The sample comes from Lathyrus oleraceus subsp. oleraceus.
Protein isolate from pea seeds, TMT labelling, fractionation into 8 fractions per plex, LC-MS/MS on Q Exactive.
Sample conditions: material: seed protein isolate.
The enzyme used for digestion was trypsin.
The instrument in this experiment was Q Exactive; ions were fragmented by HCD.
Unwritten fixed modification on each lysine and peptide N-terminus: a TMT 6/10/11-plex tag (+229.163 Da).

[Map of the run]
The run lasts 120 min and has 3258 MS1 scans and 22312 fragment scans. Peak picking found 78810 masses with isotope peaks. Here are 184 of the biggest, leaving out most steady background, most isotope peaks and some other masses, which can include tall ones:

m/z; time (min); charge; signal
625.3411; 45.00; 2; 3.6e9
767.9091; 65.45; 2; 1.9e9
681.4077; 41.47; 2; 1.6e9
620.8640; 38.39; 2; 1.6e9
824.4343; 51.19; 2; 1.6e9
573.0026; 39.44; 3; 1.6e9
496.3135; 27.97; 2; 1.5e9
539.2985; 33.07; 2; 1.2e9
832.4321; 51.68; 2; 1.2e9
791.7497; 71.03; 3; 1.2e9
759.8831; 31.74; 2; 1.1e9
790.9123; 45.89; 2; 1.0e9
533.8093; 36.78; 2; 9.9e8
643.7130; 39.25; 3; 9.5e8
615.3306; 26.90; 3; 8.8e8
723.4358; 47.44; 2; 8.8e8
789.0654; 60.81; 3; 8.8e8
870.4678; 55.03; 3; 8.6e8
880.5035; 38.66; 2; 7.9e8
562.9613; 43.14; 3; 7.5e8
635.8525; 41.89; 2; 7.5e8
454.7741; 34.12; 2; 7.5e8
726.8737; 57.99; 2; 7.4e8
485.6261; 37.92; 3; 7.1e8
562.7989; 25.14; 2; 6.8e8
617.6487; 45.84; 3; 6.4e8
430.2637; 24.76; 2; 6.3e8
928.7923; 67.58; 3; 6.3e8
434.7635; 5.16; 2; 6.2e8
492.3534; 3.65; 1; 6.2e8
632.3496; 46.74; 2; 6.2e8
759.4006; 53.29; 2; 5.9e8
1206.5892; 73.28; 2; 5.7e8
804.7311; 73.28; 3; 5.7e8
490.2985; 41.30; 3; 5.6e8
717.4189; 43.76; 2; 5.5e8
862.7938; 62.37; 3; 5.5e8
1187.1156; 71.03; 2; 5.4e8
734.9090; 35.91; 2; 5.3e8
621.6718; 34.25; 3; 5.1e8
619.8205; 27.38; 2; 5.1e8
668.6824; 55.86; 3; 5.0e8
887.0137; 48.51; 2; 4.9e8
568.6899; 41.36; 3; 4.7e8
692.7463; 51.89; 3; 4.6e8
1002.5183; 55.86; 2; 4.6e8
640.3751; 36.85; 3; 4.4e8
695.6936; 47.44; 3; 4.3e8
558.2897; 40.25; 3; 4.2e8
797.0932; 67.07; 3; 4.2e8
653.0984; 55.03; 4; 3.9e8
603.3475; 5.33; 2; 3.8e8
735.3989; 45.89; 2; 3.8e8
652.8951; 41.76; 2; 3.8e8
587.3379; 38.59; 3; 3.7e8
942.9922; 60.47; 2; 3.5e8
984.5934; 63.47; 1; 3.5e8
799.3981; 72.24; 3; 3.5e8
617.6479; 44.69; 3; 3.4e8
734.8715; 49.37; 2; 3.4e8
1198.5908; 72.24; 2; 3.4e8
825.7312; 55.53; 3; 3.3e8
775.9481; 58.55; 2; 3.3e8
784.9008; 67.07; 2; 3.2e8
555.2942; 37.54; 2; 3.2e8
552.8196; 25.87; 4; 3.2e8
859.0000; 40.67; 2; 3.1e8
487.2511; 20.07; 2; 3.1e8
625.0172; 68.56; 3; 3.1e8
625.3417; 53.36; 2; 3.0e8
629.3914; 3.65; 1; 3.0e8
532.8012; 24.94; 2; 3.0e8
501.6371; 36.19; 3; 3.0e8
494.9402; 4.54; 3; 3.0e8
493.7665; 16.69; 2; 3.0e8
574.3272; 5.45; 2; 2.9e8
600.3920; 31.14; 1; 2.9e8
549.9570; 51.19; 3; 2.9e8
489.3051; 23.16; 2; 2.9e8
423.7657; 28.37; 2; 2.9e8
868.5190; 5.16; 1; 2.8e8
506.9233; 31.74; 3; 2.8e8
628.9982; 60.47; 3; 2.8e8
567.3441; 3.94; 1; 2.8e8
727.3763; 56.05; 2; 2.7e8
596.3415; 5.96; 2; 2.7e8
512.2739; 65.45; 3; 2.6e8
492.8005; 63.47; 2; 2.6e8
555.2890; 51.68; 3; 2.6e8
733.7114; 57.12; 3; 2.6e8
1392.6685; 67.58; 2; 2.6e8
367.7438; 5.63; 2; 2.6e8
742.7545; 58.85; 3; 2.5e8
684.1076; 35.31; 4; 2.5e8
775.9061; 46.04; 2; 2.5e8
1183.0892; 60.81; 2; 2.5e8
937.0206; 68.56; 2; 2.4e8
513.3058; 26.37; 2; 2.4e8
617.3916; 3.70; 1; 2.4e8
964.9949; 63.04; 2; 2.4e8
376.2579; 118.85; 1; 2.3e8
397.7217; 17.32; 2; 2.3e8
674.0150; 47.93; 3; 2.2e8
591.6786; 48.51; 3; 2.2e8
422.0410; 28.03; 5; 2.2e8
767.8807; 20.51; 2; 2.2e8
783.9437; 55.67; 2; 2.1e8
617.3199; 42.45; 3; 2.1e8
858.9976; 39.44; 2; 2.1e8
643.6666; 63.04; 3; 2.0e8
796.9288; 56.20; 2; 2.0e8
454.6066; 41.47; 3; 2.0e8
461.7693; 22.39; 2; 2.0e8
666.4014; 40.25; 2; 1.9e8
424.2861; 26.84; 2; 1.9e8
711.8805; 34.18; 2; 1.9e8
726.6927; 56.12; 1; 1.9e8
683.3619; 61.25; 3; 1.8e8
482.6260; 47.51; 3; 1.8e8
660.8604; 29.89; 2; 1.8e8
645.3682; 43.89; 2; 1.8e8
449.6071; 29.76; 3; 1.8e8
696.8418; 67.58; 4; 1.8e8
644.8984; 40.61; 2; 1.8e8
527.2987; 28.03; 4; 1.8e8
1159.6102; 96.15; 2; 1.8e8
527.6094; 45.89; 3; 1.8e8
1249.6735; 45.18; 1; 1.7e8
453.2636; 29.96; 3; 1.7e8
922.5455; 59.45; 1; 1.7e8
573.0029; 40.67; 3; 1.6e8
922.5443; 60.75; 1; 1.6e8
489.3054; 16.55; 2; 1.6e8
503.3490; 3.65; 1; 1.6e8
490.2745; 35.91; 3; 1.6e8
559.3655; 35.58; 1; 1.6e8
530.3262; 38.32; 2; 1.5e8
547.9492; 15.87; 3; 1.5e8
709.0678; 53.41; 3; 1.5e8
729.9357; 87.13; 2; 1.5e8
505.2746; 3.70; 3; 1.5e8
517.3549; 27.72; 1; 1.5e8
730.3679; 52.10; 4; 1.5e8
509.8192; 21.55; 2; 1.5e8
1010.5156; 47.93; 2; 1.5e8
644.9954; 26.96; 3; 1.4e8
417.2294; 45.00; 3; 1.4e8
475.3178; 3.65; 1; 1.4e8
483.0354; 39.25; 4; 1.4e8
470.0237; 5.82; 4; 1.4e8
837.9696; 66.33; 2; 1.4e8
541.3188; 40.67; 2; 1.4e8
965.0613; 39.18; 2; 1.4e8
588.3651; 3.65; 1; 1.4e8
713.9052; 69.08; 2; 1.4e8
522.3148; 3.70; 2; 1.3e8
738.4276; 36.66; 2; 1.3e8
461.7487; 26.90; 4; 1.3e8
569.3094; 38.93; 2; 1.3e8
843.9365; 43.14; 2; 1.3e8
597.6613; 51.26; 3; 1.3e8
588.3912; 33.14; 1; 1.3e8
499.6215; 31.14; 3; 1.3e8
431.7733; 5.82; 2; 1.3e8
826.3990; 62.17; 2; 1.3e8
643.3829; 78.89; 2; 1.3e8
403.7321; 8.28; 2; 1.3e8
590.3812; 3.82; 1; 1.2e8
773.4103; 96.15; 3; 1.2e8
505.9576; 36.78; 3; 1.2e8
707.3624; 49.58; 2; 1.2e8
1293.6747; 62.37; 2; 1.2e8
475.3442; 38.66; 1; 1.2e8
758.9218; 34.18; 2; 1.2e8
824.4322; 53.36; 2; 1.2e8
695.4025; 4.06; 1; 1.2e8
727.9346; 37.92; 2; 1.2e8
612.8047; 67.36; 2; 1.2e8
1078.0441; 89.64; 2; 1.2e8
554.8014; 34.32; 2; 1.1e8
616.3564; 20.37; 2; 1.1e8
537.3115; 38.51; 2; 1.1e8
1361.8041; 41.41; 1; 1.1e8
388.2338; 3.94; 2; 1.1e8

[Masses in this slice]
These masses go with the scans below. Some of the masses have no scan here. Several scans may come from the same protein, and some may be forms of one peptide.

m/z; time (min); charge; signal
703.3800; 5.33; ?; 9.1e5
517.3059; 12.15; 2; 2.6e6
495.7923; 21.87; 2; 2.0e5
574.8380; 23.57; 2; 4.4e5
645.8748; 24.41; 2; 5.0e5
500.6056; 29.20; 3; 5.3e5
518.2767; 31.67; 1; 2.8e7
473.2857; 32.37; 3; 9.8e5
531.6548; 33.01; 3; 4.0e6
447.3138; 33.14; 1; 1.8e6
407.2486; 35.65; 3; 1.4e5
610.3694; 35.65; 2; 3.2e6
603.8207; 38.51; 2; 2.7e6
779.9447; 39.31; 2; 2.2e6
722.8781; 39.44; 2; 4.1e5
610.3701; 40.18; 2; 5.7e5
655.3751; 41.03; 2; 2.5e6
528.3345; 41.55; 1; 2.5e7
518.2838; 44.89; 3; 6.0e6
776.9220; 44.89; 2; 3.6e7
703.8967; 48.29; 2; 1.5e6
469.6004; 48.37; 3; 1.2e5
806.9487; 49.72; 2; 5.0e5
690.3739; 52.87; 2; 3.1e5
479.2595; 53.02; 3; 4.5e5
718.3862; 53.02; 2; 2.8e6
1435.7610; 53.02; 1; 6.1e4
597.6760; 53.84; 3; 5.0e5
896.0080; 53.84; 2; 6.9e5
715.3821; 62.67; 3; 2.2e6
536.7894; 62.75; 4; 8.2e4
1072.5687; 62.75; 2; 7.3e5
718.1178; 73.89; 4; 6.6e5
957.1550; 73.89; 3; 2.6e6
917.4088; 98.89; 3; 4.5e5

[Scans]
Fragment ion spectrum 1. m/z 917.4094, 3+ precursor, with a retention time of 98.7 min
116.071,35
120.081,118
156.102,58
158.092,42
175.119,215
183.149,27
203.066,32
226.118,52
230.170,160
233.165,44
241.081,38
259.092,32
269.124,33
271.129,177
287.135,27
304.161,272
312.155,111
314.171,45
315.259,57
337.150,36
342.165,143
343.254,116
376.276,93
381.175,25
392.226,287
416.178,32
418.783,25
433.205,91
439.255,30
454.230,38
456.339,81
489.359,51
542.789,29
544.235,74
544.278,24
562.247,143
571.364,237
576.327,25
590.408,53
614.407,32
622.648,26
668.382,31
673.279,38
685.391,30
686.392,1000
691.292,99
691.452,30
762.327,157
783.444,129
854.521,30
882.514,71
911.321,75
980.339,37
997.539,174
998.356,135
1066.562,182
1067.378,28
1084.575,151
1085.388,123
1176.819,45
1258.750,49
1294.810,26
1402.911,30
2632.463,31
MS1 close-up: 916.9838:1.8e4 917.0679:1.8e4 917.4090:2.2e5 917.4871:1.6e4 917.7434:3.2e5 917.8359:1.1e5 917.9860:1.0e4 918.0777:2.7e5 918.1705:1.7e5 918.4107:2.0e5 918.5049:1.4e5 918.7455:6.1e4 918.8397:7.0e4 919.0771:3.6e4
Annotated peaks: no ion series assigned
Candidate sequences: unknown

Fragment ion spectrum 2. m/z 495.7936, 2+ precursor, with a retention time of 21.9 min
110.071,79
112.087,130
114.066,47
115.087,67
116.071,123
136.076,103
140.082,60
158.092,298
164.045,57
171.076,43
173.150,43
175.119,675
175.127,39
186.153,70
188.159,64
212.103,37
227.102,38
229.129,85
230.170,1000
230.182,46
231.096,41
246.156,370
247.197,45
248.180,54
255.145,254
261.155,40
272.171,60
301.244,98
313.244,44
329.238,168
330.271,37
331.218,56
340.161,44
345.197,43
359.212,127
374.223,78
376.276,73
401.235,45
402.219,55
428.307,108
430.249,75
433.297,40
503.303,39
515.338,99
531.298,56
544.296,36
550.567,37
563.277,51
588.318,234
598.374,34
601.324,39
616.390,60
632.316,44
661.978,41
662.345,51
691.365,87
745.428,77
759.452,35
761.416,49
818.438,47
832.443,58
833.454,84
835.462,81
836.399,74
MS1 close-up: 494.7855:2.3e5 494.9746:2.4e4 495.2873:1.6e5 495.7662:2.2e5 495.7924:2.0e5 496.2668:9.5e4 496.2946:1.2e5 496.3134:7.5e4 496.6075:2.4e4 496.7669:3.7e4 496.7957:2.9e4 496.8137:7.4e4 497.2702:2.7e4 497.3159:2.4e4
Annotated peaks: 175.119 -> y1 +R | 246.156 -> y2 +A | 563.277 -> y5 +STE | 662.345 -> y6 +V | 329.238 -> b1 +V | 428.307 -> b2 +V | 515.338 -> b3 +S | 616.390 -> b4 +T | 745.428 -> b5 +E | 158.092 -> y1-NH3 | 229.129 -> y2-NH3 | 598.374 -> b4-H2O | 301.244 -> a1 | 112.087 -> R-NH3 immonium | 230.170 -> cleaved tag
Candidate sequences: {"VVSTEAR": "confident, 98%"}
Protein: NAD(P)H-dependent D-xylose reductase (XR) (KIW84_015764, A0A9D5H0Z7)

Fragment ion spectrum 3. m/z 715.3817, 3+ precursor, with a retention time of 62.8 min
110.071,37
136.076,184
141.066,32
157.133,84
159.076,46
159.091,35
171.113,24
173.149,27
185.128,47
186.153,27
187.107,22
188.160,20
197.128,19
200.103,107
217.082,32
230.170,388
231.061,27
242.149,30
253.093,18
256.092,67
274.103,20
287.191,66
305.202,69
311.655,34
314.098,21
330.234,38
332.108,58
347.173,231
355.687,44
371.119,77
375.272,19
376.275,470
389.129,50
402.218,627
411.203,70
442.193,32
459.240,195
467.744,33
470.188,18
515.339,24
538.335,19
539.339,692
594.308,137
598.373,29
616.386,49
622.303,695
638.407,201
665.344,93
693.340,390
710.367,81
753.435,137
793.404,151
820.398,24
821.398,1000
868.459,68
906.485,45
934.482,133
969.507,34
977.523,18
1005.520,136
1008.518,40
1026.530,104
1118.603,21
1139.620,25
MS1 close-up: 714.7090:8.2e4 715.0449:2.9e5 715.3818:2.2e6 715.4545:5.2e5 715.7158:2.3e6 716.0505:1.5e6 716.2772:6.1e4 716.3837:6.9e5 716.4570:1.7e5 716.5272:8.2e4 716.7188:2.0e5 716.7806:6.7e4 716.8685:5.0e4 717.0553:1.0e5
Annotated peaks: 376.275 -> y1 +K | 539.339 -> y2 +Y | 638.407 -> y3 +V | 753.435 -> y4 +D | 868.459 -> y5 +D | 969.507 -> y6 +T | 1026.530 -> y7 +G | 1139.620 -> y8 +I | 287.191 -> b1 +G | 402.218 -> b2 +N(+0.98) | 459.240 -> b3 +G | 622.303 -> b4 +Y | 693.340 -> b5 +A | 821.398 -> b6 +Q | 934.482 -> b7 +I | 1005.520 -> b8 +A | 1118.603 -> b9 +I | 1008.518 -> y7-H2O | 594.308 -> a4 | 665.344 -> a5 | 793.404 -> a6 | 906.485 -> a7 | 977.523 -> a8 | 141.066 -> internal GT-H2O | 157.133 -> internal IA-CO | 159.076 -> internal GT | 171.113 -> internal IG | 185.128 -> internal IA | 200.103 -> internal AQ | 217.082 -> internal TD | 231.061 -> internal DD | 242.149 -> internal QI | 256.092 -> internal GTD-H2O | 274.103 -> internal GTD | 314.098 -> internal TDD-H2O | 332.108 -> internal TDD | 389.129 -> internal GTDD | 136.076 -> Y immonium | 230.170 -> cleaved tag
Candidate sequences: {"GN(+0.98)GYAQIAIGTDDVYK": "confident, 99%"}
Protein: lactoylglutathione lyase (KIW84_040171, A0A9D5AMM0)

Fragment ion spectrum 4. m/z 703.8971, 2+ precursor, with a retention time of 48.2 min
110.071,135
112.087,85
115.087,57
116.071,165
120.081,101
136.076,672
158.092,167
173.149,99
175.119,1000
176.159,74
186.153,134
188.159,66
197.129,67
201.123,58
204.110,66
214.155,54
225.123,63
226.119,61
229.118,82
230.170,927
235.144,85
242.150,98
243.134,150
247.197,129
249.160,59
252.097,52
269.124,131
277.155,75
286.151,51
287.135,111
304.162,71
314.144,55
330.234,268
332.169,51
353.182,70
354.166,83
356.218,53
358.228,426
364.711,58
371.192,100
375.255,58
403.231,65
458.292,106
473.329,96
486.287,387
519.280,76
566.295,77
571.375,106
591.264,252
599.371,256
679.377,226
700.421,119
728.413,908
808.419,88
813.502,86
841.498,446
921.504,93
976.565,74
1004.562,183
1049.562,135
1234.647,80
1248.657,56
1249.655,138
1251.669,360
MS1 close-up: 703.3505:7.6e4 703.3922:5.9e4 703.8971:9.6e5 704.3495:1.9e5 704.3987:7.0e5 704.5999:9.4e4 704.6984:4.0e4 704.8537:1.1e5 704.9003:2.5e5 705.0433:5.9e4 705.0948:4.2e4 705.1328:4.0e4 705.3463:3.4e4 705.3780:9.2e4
Annotated peaks: 175.119 -> y1 +R | 304.162 -> y2 +E | 403.231 -> y3 +V | 566.295 -> y4 +Y | 679.377 -> y5 +L | 808.419 -> y6 +E | 921.504 -> y7 +L | 1049.562 -> y8 +Q | 358.228 -> b1 +Q | 486.287 -> b2 +Q | 599.371 -> b3 +L | 728.413 -> b4 +E | 841.498 -> b5 +L | 1004.562 -> b6 +Y | 158.092 -> y1-NH3 | 286.151 -> y2-H2O | 287.135 -> y2-NH3 | 330.234 -> a1 | 458.292 -> a2 | 571.375 -> a3 | 700.421 -> a4 | 813.502 -> a5 | 976.565 -> a6 | 201.123 -> internal VE-CO | 214.155 -> internal QL-CO | 225.123 -> internal LE-H2O | 229.118 -> internal VE | 242.150 -> internal QL | 243.134 -> internal LE | 249.160 -> internal LY-CO | 277.155 -> internal LY | 353.182 -> internal QLE-H2O | 356.218 -> internal LEL | 371.192 -> internal QLE | 519.280 -> internal LELY | 112.087 -> R-NH3 immonium | 136.076 -> Y immonium | 230.170 -> cleaved tag
Candidate sequences: {"QQLELYVER": "confident, 99%"}
Protein: 26S proteasome non-ATPase regulatory subunit 2 homolog (KIW84_073756, A0A9D4VQC8)

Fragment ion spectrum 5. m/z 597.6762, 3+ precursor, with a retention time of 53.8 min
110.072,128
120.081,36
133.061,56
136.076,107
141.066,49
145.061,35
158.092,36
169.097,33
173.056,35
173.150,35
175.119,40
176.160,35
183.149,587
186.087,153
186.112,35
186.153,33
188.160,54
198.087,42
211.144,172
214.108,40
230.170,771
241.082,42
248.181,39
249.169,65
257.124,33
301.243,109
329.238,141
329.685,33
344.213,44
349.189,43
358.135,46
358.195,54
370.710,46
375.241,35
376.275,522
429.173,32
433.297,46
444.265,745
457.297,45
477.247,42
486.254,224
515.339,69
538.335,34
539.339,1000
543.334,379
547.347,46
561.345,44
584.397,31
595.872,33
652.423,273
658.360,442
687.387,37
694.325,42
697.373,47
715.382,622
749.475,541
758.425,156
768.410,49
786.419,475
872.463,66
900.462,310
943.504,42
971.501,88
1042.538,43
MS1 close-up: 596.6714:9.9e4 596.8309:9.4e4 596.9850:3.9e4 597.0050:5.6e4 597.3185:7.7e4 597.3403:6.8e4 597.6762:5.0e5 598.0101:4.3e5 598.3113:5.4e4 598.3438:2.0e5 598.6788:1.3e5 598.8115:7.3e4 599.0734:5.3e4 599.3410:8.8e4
Annotated peaks: 376.275 -> y1 +K | 539.339 -> y2 +Y | 652.423 -> y3 +I | 749.475 -> y4 +P | 375.241 -> y4 2+ | 329.238 -> b1 +V | 444.265 -> b2 +D | 543.334 -> b3 +V | 658.360 -> b4 +N(+0.98) | 715.382 -> b5 +G | 786.419 -> b6 +A | 900.462 -> b7 +N | 971.501 -> b8 +A | 1042.538 -> b9 +A | 697.373 -> b5-H2O | 768.410 -> b6-H2O | 301.243 -> a1 | 515.339 -> a3 | 687.387 -> a5 | 758.425 -> a6 | 872.463 -> a7 | 943.504 -> a8 | 145.061 -> internal N(+0.98)G-CO | 158.092 -> internal AN-CO | 169.097 -> internal AP | 173.056 -> internal N(+0.98)G | 183.149 -> internal PI-CO | 186.087 -> internal AN | 211.144 -> internal PI | 257.124 -> internal ANA | 358.135 -> internal N(+0.98)GAN | 136.076 -> Y immonium | 230.170 -> cleaved tag
Candidate sequences: {"VDVN(+0.98)GANAAPIYK": "confident, 99%"}
Protein: Glutathione peroxidase (KIW84_070882, A0A9D4ZU59)

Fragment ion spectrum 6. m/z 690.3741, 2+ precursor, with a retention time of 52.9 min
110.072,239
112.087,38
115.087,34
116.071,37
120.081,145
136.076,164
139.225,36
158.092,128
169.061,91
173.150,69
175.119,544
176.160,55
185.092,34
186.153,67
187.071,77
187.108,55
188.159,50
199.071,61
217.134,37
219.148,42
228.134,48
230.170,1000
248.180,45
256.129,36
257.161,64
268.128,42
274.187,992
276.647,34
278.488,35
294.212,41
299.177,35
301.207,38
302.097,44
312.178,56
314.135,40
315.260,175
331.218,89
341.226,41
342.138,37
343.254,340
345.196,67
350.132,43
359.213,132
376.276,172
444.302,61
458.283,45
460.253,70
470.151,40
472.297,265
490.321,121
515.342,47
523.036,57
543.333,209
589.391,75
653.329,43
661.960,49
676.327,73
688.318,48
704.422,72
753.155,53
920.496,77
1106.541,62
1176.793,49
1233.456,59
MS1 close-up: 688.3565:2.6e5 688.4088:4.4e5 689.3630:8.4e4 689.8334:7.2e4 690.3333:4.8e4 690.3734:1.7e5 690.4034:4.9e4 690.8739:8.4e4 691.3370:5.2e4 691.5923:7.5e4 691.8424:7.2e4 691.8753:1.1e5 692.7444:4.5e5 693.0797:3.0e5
Annotated peaks: 175.119 -> y1 +R | 274.187 -> y2 +V | 460.253 -> y4 +AD | 676.327 -> y6 +TD | 343.254 -> b1 +I | 490.321 -> b2 +F | 589.391 -> b3 +V | 704.422 -> b4 +D | 920.496 -> b6 +TD | 1106.541 -> b8 +AD | 158.092 -> y1-NH3 | 257.161 -> y2-NH3 | 315.260 -> a1 | 187.071 -> internal DA | 302.097 -> internal DAD | 112.087 -> R-NH3 immonium | 120.081 -> F immonium | 230.170 -> cleaved tag
Candidate sequences: {"IFVDTDADVR": "confident, 99%"}
Protein: Uridine kinase (KIW84_076851, A0A9D4VXZ3)

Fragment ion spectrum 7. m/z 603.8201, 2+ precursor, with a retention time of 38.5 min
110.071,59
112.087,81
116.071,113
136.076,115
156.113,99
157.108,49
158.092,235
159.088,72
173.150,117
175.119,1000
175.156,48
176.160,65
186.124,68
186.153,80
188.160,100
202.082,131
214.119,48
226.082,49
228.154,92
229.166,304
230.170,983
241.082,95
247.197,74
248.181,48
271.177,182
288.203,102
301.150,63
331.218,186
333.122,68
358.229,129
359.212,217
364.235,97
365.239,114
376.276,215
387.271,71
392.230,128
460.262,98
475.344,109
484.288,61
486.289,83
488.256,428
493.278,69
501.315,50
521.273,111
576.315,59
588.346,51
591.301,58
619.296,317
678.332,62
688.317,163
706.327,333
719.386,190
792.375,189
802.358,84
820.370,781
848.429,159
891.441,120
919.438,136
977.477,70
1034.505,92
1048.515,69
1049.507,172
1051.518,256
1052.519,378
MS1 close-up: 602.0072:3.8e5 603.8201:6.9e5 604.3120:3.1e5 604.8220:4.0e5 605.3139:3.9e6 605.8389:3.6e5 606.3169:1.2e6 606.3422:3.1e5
Annotated peaks: 175.119 -> y1 +R | 288.203 -> y2 +L | 387.271 -> y3 +V | 501.315 -> y4 +N | 588.346 -> y5 +S | 719.386 -> y6 +M | 848.429 -> y7 +E | 359.212 -> b1 +E | 488.256 -> b2 +E | 619.296 -> b3 +M | 706.327 -> b4 +S | 820.370 -> b5 +N | 919.438 -> b6 +V | 157.108 -> y1-H2O | 158.092 -> y1-NH3 | 271.177 -> y2-NH3 | 484.288 -> y4-NH3 | 688.317 -> b4-H2O | 802.358 -> b5-H2O | 331.218 -> a1 | 460.262 -> a2 | 591.301 -> a3 | 678.332 -> a4 | 792.375 -> a5 | 891.441 -> a6 | 186.124 -> internal NV-CO | 202.082 -> internal SN | 214.119 -> internal NV | 301.150 -> internal SNV | 333.122 -> internal MSN | 112.087 -> R-NH3 immonium | 230.170 -> cleaved tag
Candidate sequences: {"EEMSNVLR": "confident, 99%"}
Protein: 60S ribosomal protein L36 (KIW84_065354, A0A9D5A9M6)

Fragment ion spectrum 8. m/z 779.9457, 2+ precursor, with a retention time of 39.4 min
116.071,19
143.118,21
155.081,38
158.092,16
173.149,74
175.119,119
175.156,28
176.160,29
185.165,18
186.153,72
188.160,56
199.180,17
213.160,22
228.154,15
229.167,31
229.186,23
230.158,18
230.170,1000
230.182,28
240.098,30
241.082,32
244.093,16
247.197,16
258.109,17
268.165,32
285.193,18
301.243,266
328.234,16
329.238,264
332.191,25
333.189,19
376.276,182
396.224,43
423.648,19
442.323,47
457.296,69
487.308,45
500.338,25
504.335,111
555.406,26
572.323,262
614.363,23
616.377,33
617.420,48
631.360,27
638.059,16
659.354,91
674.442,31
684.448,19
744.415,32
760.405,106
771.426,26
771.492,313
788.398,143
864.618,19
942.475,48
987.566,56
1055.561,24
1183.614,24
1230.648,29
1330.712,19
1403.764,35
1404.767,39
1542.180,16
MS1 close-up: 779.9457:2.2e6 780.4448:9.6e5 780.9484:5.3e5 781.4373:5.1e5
Annotated peaks: 376.276 -> y1 +K | 504.335 -> y2 +Q | 617.420 -> y3 +L | 674.442 -> y4 +G | 771.492 -> y5 +P | 987.566 -> y7 +SE | 1230.648 -> y9 +QD | 329.238 -> b1 +V | 457.296 -> b2 +Q | 572.323 -> b3 +D | 659.354 -> b4 +S | 788.398 -> b5 +E | 942.475 -> b7 +PG | 1055.561 -> b8 +L | 1183.614 -> b9 +Q | 487.308 -> y2-NH3 | 301.243 -> a1 | 631.360 -> a4 | 760.405 -> a5 | 771.426 -> prec-NH3 2+ | 155.081 -> internal PG | 244.093 -> internal QD | 268.165 -> internal PGL | 396.224 -> internal PGLQ | 230.170 -> cleaved tag
Candidate sequences: {"VQDSEPGLQK": "confident, 99%"}
Protein: 26S proteasome non-ATPase regulatory subunit 2 homolog (KIW84_073756, A0A9D4VQC8)

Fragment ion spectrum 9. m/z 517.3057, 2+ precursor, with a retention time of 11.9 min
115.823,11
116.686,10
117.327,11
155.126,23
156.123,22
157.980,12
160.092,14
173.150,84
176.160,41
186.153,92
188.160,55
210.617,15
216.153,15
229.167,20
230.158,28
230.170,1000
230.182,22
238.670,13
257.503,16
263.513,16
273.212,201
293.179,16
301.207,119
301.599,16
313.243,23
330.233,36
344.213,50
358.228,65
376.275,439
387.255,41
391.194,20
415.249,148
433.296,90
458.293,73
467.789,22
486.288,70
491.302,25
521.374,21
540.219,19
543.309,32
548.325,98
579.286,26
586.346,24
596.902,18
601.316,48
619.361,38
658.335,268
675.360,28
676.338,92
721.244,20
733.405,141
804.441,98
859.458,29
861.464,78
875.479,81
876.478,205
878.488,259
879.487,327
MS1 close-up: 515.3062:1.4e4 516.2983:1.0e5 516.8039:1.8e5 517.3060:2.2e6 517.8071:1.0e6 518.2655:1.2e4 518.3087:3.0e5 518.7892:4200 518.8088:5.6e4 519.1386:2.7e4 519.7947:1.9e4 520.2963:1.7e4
Annotated peaks: 376.275 -> y1 +K | 491.302 -> y2 +D | 548.325 -> y3 +G | 619.361 -> y4 +A | 733.405 -> y6 +GG | 301.207 -> b1 +A | 358.228 -> b2 +G | 415.249 -> b3 +G | 486.288 -> b4 +A | 543.309 -> b5 +G | 658.335 -> b6 +D | 273.212 -> a1 | 330.233 -> a2 | 387.255 -> a3 | 458.293 -> a4 | 230.170 -> cleaved tag
Candidate sequences: {"AGGAGDK": "confident, 99%"}
Protein: 60S ribosomal protein L36 (KIW84_065354, A0A9D5A9M6)

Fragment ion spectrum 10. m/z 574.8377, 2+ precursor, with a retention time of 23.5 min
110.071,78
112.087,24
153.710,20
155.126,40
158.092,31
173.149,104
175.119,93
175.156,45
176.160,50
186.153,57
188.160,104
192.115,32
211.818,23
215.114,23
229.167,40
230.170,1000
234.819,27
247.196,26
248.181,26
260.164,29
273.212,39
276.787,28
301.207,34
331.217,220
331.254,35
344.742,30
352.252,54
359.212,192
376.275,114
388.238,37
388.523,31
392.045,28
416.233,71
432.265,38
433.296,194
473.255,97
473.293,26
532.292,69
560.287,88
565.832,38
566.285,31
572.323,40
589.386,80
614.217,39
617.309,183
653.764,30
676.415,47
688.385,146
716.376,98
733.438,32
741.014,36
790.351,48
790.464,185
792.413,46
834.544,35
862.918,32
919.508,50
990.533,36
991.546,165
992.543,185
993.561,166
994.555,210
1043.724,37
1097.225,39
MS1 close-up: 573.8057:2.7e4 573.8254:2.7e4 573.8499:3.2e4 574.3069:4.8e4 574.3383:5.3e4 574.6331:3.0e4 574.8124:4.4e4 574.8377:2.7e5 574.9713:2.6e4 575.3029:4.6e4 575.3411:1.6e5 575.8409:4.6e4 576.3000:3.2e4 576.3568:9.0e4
Annotated peaks: 376.275 -> y1 +K | 433.296 -> y2 +G | 589.386 -> y4 +GV | 676.415 -> y5 +S | 733.438 -> y6 +G | 790.464 -> y7 +G | 359.212 -> b1 +E | 416.233 -> b2 +G | 473.255 -> b3 +G | 560.287 -> b4 +S | 617.309 -> b5 +G | 716.376 -> b6 +V | 331.217 -> a1 | 388.238 -> a2 | 532.292 -> a4 | 688.385 -> a6 | 565.832 -> prec-H2O 2+ | 230.170 -> cleaved tag
Candidate sequences: {"EGGSGVGK": "confident, 99%"}
Protein: Co-chaperone protein p23 (KIW84_064525, A0A9D5A8A6)

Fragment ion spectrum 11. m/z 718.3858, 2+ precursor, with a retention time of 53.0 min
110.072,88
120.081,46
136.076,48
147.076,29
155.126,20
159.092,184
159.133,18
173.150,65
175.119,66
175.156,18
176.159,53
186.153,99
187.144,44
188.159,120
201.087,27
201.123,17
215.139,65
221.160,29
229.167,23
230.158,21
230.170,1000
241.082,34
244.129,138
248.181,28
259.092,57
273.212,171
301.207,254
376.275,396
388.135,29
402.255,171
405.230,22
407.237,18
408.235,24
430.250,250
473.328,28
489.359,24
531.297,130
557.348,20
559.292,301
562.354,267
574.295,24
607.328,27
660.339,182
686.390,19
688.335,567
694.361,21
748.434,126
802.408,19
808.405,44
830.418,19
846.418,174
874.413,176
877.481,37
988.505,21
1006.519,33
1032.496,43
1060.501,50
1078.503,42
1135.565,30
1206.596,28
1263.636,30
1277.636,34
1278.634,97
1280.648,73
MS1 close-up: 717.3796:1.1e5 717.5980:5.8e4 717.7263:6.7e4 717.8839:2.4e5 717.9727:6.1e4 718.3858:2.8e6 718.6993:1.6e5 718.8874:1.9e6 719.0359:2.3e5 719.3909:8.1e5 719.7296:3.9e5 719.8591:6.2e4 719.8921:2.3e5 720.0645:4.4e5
Annotated peaks: 376.275 -> y1 +K | 562.354 -> y2 +W | 748.434 -> y3 +W | 877.481 -> y4 +E | 1006.519 -> y5 +E | 1135.565 -> y6 +E | 301.207 -> b1 +A | 430.250 -> b2 +E | 559.292 -> b3 +E | 688.335 -> b4 +E | 874.413 -> b5 +W | 1060.501 -> b6 +W | 988.505 -> y5-H2O | 273.212 -> a1 | 402.255 -> a2 | 531.297 -> a3 | 660.339 -> a4 | 846.418 -> a5 | 1032.496 -> a6 | 241.082 -> internal EE-H2O | 259.092 -> internal EE | 388.135 -> internal EEE | 159.092 -> W immonium | 230.170 -> cleaved tag
Candidate sequences: {"AEEEWWK": "confident, 99%"}
Protein: Co-chaperone protein p23 (KIW84_064525, A0A9D5A8A6)
Likely interfering peptide: FTESNASTVSVEVGDQVR (3+), giving 175.119 -> y1 | 574.295 -> y5 | 607.328 -> b3 | 694.361 -> b4 | 802.408 -> y7 | 808.405 -> b5

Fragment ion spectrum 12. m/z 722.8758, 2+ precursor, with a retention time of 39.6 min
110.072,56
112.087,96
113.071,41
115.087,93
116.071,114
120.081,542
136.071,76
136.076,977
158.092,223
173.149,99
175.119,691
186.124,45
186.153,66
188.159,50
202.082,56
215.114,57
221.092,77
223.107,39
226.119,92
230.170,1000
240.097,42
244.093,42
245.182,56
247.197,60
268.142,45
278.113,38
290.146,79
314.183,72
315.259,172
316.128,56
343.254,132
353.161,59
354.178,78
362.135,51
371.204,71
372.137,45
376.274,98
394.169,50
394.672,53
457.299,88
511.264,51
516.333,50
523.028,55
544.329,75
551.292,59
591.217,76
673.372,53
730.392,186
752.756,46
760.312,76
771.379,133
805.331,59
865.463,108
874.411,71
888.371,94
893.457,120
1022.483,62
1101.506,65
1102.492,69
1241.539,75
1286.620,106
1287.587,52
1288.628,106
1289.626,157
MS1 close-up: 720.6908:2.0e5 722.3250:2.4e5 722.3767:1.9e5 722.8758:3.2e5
Annotated peaks: 175.119 -> y1 +R | 551.292 -> y5 | 771.379 -> y7 +GY | 343.254 -> b1 +L | 457.299 -> b2 +N | 544.329 -> b3 +S | 673.372 -> b4 +E | 730.392 -> b5 +G | 893.457 -> b6 +Y | 158.092 -> y1-NH3 | 314.183 -> y3-NH3 | 371.204 -> y4-NH3 | 315.259 -> a1 | 516.333 -> a3 | 865.463 -> a6 | 202.082 -> internal NS | 221.092 -> internal GY | 278.113 -> internal YGG | 112.087 -> R-NH3 immonium | 136.076 -> Y immonium | 230.170 -> cleaved tag
Candidate sequences: {"LNSEGYYGGVR with an M+1 precursor": "confident, 99%"}
Protein: Glucuronokinase 1 (KIW84_011353, A0A9D5BEQ0)

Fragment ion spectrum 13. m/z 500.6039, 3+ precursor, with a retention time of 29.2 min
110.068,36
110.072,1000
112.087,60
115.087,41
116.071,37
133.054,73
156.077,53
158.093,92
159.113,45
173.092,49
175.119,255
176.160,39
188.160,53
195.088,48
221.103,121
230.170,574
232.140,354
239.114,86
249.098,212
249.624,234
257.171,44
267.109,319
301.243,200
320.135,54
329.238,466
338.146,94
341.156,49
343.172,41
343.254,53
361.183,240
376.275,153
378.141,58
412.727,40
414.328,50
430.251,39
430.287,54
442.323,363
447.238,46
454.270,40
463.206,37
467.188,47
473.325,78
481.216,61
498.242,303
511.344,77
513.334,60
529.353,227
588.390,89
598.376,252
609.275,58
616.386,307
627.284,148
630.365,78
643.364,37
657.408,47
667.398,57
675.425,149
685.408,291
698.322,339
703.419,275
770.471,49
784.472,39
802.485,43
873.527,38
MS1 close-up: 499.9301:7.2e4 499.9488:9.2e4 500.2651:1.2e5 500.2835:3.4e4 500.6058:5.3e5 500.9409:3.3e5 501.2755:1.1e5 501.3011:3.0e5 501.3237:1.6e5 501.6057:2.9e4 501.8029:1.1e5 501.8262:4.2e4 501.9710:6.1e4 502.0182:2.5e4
Annotated peaks: 175.119 -> y1 +R | 232.140 -> y2 +G | 361.183 -> y3 +E | 498.242 -> y4 +H | 249.624 -> y4 2+ | 627.284 -> y5 +E | 698.322 -> y6 +A | 329.238 -> b1 +V | 442.323 -> b2 +L | 529.353 -> b3 +S | 616.386 -> b4 +S | 703.419 -> b5 +S | 802.485 -> b6 +V | 873.527 -> b7 +A | 158.093 -> y1-NH3 | 343.172 -> y3-H2O | 481.216 -> y4-NH3 | 609.275 -> y5-H2O | 511.344 -> b3-H2O | 598.376 -> b4-H2O | 685.408 -> b5-H2O | 784.472 -> b6-H2O | 301.243 -> a1 | 414.328 -> a2 | 588.390 -> a4 | 675.425 -> a5 | 239.114 -> internal EH-CO | 249.098 -> internal EH-H2O | 267.109 -> internal EH | 320.135 -> internal AEH-H2O | 338.146 -> internal AEH | 467.188 -> internal AEHE | 110.072 -> H immonium | 112.087 -> R-NH3 immonium | 230.170 -> cleaved tag
Candidate sequences: {"VLSSSVAEHEGR": "confident, 99%"}
Protein: PsbP domain-containing protein 4 (KIW84_052493, A0A9D4WMT5)

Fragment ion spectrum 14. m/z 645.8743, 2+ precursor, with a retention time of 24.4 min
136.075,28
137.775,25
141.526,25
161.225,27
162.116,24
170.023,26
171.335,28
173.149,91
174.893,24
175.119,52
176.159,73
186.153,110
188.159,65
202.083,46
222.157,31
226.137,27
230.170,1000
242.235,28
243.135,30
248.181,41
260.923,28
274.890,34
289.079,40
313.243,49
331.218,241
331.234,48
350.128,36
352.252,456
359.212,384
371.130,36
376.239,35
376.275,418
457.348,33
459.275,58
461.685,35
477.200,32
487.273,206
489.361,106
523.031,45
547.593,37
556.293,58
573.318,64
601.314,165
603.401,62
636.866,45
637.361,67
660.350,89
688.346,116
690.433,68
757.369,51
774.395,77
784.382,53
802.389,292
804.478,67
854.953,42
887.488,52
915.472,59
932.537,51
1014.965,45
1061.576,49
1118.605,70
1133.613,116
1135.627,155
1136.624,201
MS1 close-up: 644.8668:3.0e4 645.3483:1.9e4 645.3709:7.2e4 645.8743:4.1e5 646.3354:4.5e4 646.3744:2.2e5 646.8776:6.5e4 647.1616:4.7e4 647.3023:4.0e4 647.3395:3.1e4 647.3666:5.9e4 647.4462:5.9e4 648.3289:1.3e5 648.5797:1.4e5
Annotated peaks: 376.275 -> y1 +K | 489.361 -> y2 +I | 603.401 -> y3 +N | 690.433 -> y4 +S | 804.478 -> y5 +N | 932.537 -> y6 +Q | 359.212 -> b1 +E | 487.273 -> b2 +Q | 601.314 -> b3 +N | 688.346 -> b4 +S | 802.389 -> b5 +N | 915.472 -> b6 +I | 784.382 -> b5-H2O | 331.218 -> a1 | 459.275 -> a2 | 573.318 -> a3 | 660.350 -> a4 | 774.395 -> a5 | 636.866 -> prec-H2O 2+ | 637.361 -> prec-NH3 2+ | 202.083 -> internal NS | 230.170 -> cleaved tag
Candidate sequences: {"EQNSNIK": "confident, 99%"}
Protein: Cysteine synthase (KIW84_046431, A0A9D5AYL8)

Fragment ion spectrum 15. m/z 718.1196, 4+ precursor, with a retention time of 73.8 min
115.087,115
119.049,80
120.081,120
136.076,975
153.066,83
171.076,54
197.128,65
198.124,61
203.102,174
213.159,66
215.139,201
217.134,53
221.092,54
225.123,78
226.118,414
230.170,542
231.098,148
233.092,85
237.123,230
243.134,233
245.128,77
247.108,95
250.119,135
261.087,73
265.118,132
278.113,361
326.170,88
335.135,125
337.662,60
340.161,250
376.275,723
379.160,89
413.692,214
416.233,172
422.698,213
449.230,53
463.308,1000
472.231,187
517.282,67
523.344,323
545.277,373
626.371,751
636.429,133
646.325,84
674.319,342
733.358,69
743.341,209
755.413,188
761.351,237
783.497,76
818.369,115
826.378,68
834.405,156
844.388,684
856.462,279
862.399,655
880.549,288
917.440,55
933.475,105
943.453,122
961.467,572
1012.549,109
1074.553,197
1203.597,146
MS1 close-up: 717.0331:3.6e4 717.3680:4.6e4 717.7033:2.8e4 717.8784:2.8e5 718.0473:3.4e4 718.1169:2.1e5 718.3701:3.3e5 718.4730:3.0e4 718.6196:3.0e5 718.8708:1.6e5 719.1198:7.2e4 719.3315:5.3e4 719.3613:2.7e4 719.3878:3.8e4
Annotated peaks: 376.275 -> y1 +K | 463.308 -> y2 +S | 626.371 -> y3 +Y | 755.413 -> y4 +E | 856.462 -> y5 +T | 1012.549 -> y7 +GV | 416.233 -> b2 +GE | 545.277 -> b3 +E | 674.319 -> b4 +E | 761.351 -> b5 +S | 862.399 -> b6 +T | 961.467 -> b7 +V | 1074.553 -> b8 +L | 1203.597 -> b9 +E | 743.341 -> b5-H2O | 844.388 -> b6-H2O | 943.453 -> b7-H2O | 517.282 -> a3 | 646.325 -> a4 | 733.358 -> a5 | 834.405 -> a6 | 933.475 -> a7 | 197.128 -> internal LT-H2O | 203.102 -> internal TE-CO | 213.159 -> internal VL | 215.139 -> internal LT | 221.092 -> internal YG | 225.123 -> internal LE-H2O | 231.098 -> internal TE | 237.123 -> internal TY-CO | 243.134 -> internal LE | 247.108 -> internal TY-H2O | 250.119 -> internal YN-CO | 265.118 -> internal TY | 278.113 -> internal YN | 335.135 -> internal NYG | 379.160 -> internal TYN | 136.076 -> Y immonium | 230.170 -> cleaved tag
Candidate sequences: {"GEEESTVLELTYNYGVTEYSK": "confident, 99%"}
Protein: lactoylglutathione lyase (KIW84_040171, A0A9D5AMM0)

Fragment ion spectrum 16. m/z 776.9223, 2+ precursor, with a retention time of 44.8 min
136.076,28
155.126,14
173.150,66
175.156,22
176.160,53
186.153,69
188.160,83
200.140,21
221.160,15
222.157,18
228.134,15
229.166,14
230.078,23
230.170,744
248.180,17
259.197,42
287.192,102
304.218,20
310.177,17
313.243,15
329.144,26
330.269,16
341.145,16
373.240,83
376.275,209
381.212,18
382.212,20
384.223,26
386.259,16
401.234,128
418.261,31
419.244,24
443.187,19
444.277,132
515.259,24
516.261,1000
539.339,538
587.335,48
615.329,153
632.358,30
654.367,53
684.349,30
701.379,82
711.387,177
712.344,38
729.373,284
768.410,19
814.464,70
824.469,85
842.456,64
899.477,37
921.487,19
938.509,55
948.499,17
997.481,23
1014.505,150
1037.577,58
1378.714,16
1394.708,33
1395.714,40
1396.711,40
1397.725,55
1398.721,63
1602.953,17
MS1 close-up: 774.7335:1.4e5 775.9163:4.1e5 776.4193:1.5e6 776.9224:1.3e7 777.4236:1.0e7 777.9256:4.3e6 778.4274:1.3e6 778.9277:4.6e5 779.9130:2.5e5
Annotated peaks: 376.275 -> y1 +K | 539.339 -> y2 +Y | 654.367 -> y3 +D | 711.387 -> y4 +G | 824.469 -> y5 +L | 938.509 -> y6 +N | 1037.577 -> y7 +V | 287.192 -> b1 +G | 401.234 -> b2 +N | 516.261 -> b3 +D | 615.329 -> b4 +V | 729.373 -> b5 +N | 842.456 -> b6 +L | 899.477 -> b7 +G | 1014.505 -> b8 +D | 921.487 -> y6-NH3 | 712.344 -> b5-NH3 | 997.481 -> b8-NH3 | 259.197 -> a1 | 373.240 -> a2 | 587.335 -> a4 | 701.379 -> a5 | 814.464 -> a6 | 768.410 -> prec-NH3 2+ | 200.140 -> internal NL-CO | 228.134 -> internal NL | 230.078 -> internal ND | 329.144 -> internal NDV | 384.223 -> internal VNLG | 443.187 -> internal NDVN | 136.076 -> Y immonium | 230.170 -> cleaved tag
Candidate sequences: {"GNDVNLGDYK": "confident, 99%"}
Protein: Glutathione peroxidase (KIW84_070882, A0A9D4ZU59)

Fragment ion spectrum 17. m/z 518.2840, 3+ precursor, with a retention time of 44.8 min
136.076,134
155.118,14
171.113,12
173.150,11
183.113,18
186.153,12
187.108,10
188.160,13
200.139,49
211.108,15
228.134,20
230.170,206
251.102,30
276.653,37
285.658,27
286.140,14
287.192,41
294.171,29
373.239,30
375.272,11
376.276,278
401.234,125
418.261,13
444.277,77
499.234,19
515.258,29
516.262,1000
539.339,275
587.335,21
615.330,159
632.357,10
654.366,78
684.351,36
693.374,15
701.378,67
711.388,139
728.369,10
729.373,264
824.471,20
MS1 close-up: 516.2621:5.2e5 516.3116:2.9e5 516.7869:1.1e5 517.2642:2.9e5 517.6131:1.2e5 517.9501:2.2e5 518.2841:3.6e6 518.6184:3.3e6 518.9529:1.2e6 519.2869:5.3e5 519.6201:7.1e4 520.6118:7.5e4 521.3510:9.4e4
Same neutral mass as scan 16, at another charge and at about the same time. The peaks in common include scan 16's b3, b4, b5, y1, y2, y3, y4 and y5.
Annotated peaks: 376.276 -> y1 +K | 539.339 -> y2 +Y | 654.366 -> y3 +D | 711.388 -> y4 +G | 824.471 -> y5 +L | 287.192 -> b1 +G | 401.234 -> b2 +N | 516.262 -> b3 +D | 615.330 -> b4 +V | 729.373 -> b5 +N | 693.374 -> y4-H2O | 499.234 -> b3-NH3 | 373.239 -> a2 | 587.335 -> a4 | 701.378 -> a5 | 171.113 -> internal LG | 200.139 -> internal NL-CO | 228.134 -> internal NL | 286.140 -> internal LGD | 136.076 -> Y immonium | 230.170 -> cleaved tag
Candidate sequences: {"GNDVNLGDYK": "confident, 99%"}
Protein: Glutathione peroxidase (KIW84_070882, A0A9D4ZU59)

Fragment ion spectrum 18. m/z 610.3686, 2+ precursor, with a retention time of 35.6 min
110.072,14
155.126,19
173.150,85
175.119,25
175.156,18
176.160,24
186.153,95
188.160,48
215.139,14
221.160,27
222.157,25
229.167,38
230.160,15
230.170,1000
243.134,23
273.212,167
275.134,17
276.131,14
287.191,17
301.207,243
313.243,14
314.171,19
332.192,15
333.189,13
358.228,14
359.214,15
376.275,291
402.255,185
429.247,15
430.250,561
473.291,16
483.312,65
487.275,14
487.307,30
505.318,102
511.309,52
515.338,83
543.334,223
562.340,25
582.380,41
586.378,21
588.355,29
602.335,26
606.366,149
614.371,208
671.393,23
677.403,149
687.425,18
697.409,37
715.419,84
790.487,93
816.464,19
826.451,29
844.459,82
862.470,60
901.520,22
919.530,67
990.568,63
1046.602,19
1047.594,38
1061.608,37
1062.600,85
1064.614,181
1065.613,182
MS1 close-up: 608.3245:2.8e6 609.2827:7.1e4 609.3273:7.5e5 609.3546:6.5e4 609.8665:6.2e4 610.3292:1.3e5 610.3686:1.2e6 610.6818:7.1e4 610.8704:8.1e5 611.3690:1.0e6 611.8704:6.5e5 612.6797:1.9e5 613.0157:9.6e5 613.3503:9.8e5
Annotated peaks: 376.275 -> y1 +K | 505.318 -> y2 +E | 606.366 -> y3 +T | 677.403 -> y4 +A | 790.487 -> y5 +L | 919.530 -> y6 +E | 301.207 -> b1 +A | 430.250 -> b2 +E | 543.334 -> b3 +L | 614.371 -> b4 +A | 715.419 -> b5 +T | 844.459 -> b6 +E | 487.307 -> y2-H2O | 588.355 -> y3-H2O | 901.520 -> y6-H2O | 697.409 -> b5-H2O | 826.451 -> b6-H2O | 273.212 -> a1 | 402.255 -> a2 | 515.338 -> a3 | 586.378 -> a4 | 687.425 -> a5 | 816.464 -> a6 | 215.139 -> internal EL-CO | 243.134 -> internal EL | 314.171 -> internal ELA | 230.170 -> cleaved tag
Candidate sequences: {"AELATEK": "confident, 99%"}
Protein: 26S proteasome non-ATPase regulatory subunit 2 homolog (KIW84_073756, A0A9D4VQC8)

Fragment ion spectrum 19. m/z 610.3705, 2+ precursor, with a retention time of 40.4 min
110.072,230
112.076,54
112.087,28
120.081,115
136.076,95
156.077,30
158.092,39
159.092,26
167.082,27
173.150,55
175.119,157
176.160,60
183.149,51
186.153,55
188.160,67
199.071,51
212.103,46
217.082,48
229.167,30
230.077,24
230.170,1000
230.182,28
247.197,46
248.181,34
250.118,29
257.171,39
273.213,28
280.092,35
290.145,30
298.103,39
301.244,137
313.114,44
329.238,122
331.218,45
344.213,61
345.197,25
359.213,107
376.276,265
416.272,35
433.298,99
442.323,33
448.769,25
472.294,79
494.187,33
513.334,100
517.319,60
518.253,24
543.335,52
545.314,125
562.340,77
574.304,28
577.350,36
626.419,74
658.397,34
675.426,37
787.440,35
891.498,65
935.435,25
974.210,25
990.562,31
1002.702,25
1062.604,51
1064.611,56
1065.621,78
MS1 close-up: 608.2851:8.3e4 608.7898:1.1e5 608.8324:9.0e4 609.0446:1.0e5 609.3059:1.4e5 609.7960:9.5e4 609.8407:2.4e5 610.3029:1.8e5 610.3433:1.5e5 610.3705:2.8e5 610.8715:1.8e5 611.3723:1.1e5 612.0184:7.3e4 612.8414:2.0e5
Annotated peaks: 376.276 -> y1 +K | 433.298 -> y2 +G | 562.340 -> y3 +E | 675.426 -> y4 +L | 891.498 -> y6 +SE | 329.238 -> b1 +V | 416.272 -> b2 +S | 545.314 -> b3 +E | 658.397 -> b4 +L | 787.440 -> b5 +E | 301.244 -> a1 | 517.319 -> a3 | 230.170 -> cleaved tag
Candidate sequences: {"VSELEGK": "fairly confident, 85%", "something unlisted": "doubtful, 15%"}
Protein: protein-disulfide reductase (KIW84_050393, A0A9D5AEJ1)

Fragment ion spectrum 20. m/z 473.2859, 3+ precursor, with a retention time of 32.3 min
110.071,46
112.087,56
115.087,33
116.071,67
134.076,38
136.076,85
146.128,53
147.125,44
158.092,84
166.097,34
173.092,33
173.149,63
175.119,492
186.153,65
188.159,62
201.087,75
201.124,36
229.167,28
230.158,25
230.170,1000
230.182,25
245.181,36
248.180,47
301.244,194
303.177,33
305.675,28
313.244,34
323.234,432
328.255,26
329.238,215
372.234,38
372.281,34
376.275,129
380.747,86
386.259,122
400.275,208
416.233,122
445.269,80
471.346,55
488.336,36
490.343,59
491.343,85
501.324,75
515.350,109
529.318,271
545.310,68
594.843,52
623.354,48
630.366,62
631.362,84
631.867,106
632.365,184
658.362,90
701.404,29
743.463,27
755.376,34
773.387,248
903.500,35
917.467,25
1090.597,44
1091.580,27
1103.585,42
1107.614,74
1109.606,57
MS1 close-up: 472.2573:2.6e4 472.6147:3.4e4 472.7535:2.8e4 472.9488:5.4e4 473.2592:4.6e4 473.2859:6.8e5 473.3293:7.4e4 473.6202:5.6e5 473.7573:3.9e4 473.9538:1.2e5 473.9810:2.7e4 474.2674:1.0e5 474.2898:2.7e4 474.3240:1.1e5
Annotated peaks: 175.119 -> y1 +R | 323.234 -> y3 2+ +LK | 380.747 -> y4 2+ +D | 445.269 -> y5 2+ +E | 545.310 -> y7 2+ +AE | 329.238 -> b1 +V | 400.275 -> b2 +A | 529.318 -> b3 +E | 658.362 -> b4 +E | 773.387 -> b5 +D | 158.092 -> y1-NH3 | 515.350 -> y2-NH3 | 743.463 -> y4-NH3 | 372.234 -> y4-NH3 2+ | 755.376 -> b5-H2O | 301.244 -> a1 | 372.281 -> a2 | 501.324 -> a3 | 630.366 -> a4 | 173.092 -> internal AE-CO | 201.087 -> internal AE | 471.346 -> internal LK | 112.087 -> R-NH3 immonium | 230.170 -> cleaved tag
Candidate sequences: {"VAEEDLKR": "confident, 99%"}
Protein: T-complex protein 1 subunit eta (KIW84_020727, A0A9D4YAC2)

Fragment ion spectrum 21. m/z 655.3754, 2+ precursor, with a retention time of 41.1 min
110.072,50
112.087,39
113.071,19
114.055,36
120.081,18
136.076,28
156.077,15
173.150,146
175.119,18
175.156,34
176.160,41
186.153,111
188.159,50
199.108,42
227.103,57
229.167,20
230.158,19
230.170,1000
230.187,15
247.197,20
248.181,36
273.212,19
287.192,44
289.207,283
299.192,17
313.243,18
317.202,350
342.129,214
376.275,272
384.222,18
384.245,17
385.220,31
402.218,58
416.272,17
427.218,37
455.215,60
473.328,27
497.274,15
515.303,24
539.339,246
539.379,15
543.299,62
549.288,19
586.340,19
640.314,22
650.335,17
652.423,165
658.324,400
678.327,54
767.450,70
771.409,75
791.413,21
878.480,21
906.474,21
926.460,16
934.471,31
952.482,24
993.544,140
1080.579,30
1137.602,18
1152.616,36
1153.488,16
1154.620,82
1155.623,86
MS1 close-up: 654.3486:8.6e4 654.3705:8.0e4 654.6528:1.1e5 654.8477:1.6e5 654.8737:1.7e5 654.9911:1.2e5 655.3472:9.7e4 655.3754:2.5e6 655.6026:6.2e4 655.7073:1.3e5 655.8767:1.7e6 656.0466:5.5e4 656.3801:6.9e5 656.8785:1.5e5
Annotated peaks: 376.275 -> y1 +K | 539.339 -> y2 +Y | 652.423 -> y3 +I | 767.450 -> y4 +D | 993.544 -> y6 +PE | 497.274 -> y6 2+ | 317.202 -> b1 +S | 543.299 -> b3 +PE | 658.324 -> b4 +D | 771.409 -> b5 +I | 934.471 -> b6 +Y | 878.480 -> y5-H2O | 640.314 -> b4-H2O | 289.207 -> a1 | 515.303 -> a3 | 906.474 -> a6 | 199.108 -> internal PE-CO | 227.103 -> internal PE | 342.129 -> internal PED | 455.215 -> internal PEDI | 136.076 -> Y immonium | 230.170 -> cleaved tag
Candidate sequences: {"SPEDIYK": "confident, 98%"}
Protein: 26S proteasome non-ATPase regulatory subunit 2 homolog (KIW84_073756, A0A9D4VQC8)

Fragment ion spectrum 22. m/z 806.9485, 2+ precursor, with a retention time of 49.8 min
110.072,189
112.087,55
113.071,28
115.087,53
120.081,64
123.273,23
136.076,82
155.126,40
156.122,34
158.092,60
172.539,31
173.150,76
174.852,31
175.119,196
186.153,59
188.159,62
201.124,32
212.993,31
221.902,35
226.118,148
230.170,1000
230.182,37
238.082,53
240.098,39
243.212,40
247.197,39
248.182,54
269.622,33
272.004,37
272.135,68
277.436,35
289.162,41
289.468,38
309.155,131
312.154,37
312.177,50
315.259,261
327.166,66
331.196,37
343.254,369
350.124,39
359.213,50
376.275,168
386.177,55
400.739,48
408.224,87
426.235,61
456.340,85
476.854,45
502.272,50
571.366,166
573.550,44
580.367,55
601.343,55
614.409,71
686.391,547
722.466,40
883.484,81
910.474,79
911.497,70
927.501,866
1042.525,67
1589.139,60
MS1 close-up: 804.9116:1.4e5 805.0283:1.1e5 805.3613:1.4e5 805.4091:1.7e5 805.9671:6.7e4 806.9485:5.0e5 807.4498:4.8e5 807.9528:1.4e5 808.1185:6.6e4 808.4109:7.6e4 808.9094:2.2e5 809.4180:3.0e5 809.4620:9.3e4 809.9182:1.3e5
Annotated peaks: 175.119 -> y1 +R | 289.162 -> y2 +N | 502.272 -> y4 +VN | 601.343 -> y5 +V | 927.501 -> y8 +PQT | 1042.525 -> y9 +D | 343.254 -> b1 +L | 456.340 -> b2 +I | 571.366 -> b3 +D | 686.391 -> b4 +D | 911.497 -> b6 +PQ | 158.092 -> y1-NH3 | 272.135 -> y2-NH3 | 386.177 -> y3-NH3 | 910.474 -> y8-NH3 | 315.259 -> a1 | 201.124 -> internal TV | 226.118 -> internal PQ | 309.155 -> internal PQT-H2O | 327.166 -> internal PQT | 426.235 -> internal PQTV | 112.087 -> R-NH3 immonium | 230.170 -> cleaved tag
Candidate sequences: {"LIDDPQTVVNNR": "confident, 99%"}
Protein: TOM1-like protein 2 (KIW84_025524, A0A9D4YIG7)

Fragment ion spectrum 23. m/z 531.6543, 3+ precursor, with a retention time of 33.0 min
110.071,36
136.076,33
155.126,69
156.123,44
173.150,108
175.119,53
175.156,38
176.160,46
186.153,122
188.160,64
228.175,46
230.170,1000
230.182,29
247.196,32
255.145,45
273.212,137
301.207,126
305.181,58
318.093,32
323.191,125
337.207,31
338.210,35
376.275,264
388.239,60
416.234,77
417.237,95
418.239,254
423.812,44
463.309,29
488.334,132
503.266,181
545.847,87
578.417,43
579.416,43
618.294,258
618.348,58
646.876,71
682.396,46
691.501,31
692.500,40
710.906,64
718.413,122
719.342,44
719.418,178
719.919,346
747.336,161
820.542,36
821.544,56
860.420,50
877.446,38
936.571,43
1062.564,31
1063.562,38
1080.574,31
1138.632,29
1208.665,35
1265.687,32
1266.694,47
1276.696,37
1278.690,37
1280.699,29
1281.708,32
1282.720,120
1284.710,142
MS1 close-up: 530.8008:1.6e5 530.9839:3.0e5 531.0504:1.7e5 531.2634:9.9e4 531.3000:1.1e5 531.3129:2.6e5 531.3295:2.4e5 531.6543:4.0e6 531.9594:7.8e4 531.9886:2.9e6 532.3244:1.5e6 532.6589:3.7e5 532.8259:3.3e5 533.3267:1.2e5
Annotated peaks: 376.275 -> y1 +K | 423.812 -> y3 2+ +LK | 488.334 -> y4 2+ +E | 545.847 -> y5 2+ +D | 646.876 -> y7 2+ +SD | 301.207 -> b1 +A | 388.239 -> b2 +S | 503.266 -> b3 +D | 618.294 -> b4 +D | 747.336 -> b5 +E | 860.420 -> b6 +L | 273.212 -> a1 | 719.342 -> a5 | 318.093 -> internal SDD | 230.170 -> cleaved tag
Candidate sequences: {"ASDDELKK": "confident, 99%"}
Protein: aminopyrimidine aminohydrolase (KIW84_040875, A0A9D4X6Q6)

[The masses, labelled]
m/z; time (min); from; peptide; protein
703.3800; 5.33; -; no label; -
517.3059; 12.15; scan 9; AGGAGDK; 60S ribosomal protein L36 (A0A9D5A9M6)
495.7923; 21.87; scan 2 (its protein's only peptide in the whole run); VVSTEAR; NAD(P)H-dependent D-xylose reductase (XR) (A0A9D5H0Z7) (rests on one peptide)
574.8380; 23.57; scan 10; EGGSGVGK; Co-chaperone protein p23 (A0A9D5A8A6)
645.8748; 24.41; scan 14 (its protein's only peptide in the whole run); EQNSNIK; Cysteine synthase (A0A9D5AYL8) (rests on one peptide)
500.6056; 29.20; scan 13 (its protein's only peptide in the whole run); VLSSSVAEHEGR; PsbP domain-containing protein 4 (A0A9D4WMT5) (rests on one peptide)
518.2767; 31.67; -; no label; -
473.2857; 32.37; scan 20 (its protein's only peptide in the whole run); VAEEDLKR; T-complex protein 1 subunit eta (A0A9D4YAC2) (rests on one peptide)
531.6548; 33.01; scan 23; ASDDELKK; aminopyrimidine aminohydrolase (A0A9D4X6Q6)
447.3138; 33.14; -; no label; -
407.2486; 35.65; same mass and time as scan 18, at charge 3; AELATEK; 26S proteasome non-ATPase regulatory subunit 2 homolog (A0A9D4VQC8)
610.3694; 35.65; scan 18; AELATEK; 26S proteasome non-ATPase regulatory subunit 2 homolog (A0A9D4VQC8)
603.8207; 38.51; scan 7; EEMSNVLR; 60S ribosomal protein L36 (A0A9D5A9M6)
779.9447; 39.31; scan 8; VQDSEPGLQK; 26S proteasome non-ATPase regulatory subunit 2 homolog (A0A9D4VQC8)
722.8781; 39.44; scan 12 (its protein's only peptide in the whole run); LNSEGYYGGVR with an M+1 precursor; Glucuronokinase 1 (A0A9D5BEQ0) (rests on one peptide)
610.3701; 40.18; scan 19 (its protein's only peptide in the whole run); VSELEGK; protein-disulfide reductase (A0A9D5AEJ1) (rests on one peptide)
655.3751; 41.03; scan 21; SPEDIYK; 26S proteasome non-ATPase regulatory subunit 2 homolog (A0A9D4VQC8)
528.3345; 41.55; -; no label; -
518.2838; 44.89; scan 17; GNDVNLGDYK; Glutathione peroxidase (A0A9D4ZU59)
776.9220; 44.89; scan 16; GNDVNLGDYK; Glutathione peroxidase (A0A9D4ZU59)
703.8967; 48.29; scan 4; QQLELYVER; 26S proteasome non-ATPase regulatory subunit 2 homolog (A0A9D4VQC8)
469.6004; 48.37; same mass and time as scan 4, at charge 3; QQLELYVER; 26S proteasome non-ATPase regulatory subunit 2 homolog (A0A9D4VQC8)
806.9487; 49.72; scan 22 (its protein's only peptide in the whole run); LIDDPQTVVNNR; TOM1-like protein 2 (A0A9D4YIG7) (rests on one peptide)
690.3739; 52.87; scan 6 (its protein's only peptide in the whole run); IFVDTDADVR; Uridine kinase (A0A9D4VXZ3) (rests on one peptide)
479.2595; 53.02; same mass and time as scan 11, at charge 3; AEEEWWK; Co-chaperone protein p23 (A0A9D5A8A6)
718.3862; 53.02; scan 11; AEEEWWK; Co-chaperone protein p23 (A0A9D5A8A6)
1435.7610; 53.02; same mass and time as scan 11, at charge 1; AEEEWWK; Co-chaperone protein p23 (A0A9D5A8A6)
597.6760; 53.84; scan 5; VDVN(+0.98)GANAAPIYK; Glutathione peroxidase (A0A9D4ZU59)
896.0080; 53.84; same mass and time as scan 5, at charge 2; VDVN(+0.98)GANAAPIYK; Glutathione peroxidase (A0A9D4ZU59)
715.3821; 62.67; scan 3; GN(+0.98)GYAQIAIGTDDVYK; lactoylglutathione lyase (A0A9D5AMM0)
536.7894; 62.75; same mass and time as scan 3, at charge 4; GN(+0.98)GYAQIAIGTDDVYK; lactoylglutathione lyase (A0A9D5AMM0)
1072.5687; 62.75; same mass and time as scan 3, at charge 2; GN(+0.98)GYAQIAIGTDDVYK; lactoylglutathione lyase (A0A9D5AMM0)
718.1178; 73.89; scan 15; GEEESTVLELTYNYGVTEYSK; lactoylglutathione lyase (A0A9D5AMM0)
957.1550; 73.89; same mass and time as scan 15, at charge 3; GEEESTVLELTYNYGVTEYSK; lactoylglutathione lyase (A0A9D5AMM0)
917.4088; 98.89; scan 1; no label; -

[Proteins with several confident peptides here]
- Scans 3 and 15: 2 peptides of lactoylglutathione lyase (KIW84_040171, A0A9D5AMM0). These scans cover residues 192-228 of its 282 residues.
- Scans 4, 8, 18 and 21: 4 peptides of 26S proteasome non-ATPase regulatory subunit 2 homolog (KIW84_073756, A0A9D4VQC8). These scans cover residues 42-60, 337-343 and 857-863 of its 886 residues.
- Scans 5, 16 and 17: 2 peptides of Glutathione peroxidase (KIW84_070882, A0A9D4ZU59). These scans cover residues 89-98 and 172-184 of its 236 residues.
- Scans 7 and 9: 2 peptides of 60S ribosomal protein L36 (KIW84_065354, A0A9D5A9M6). These scans cover residues 91-98 and 102-108 of its 110 residues.
- Scans 10 and 11: 2 peptides of Co-chaperone protein p23 (KIW84_064525, A0A9D5A8A6). These scans cover residues 82-88 and 164-171 of its 182 residues.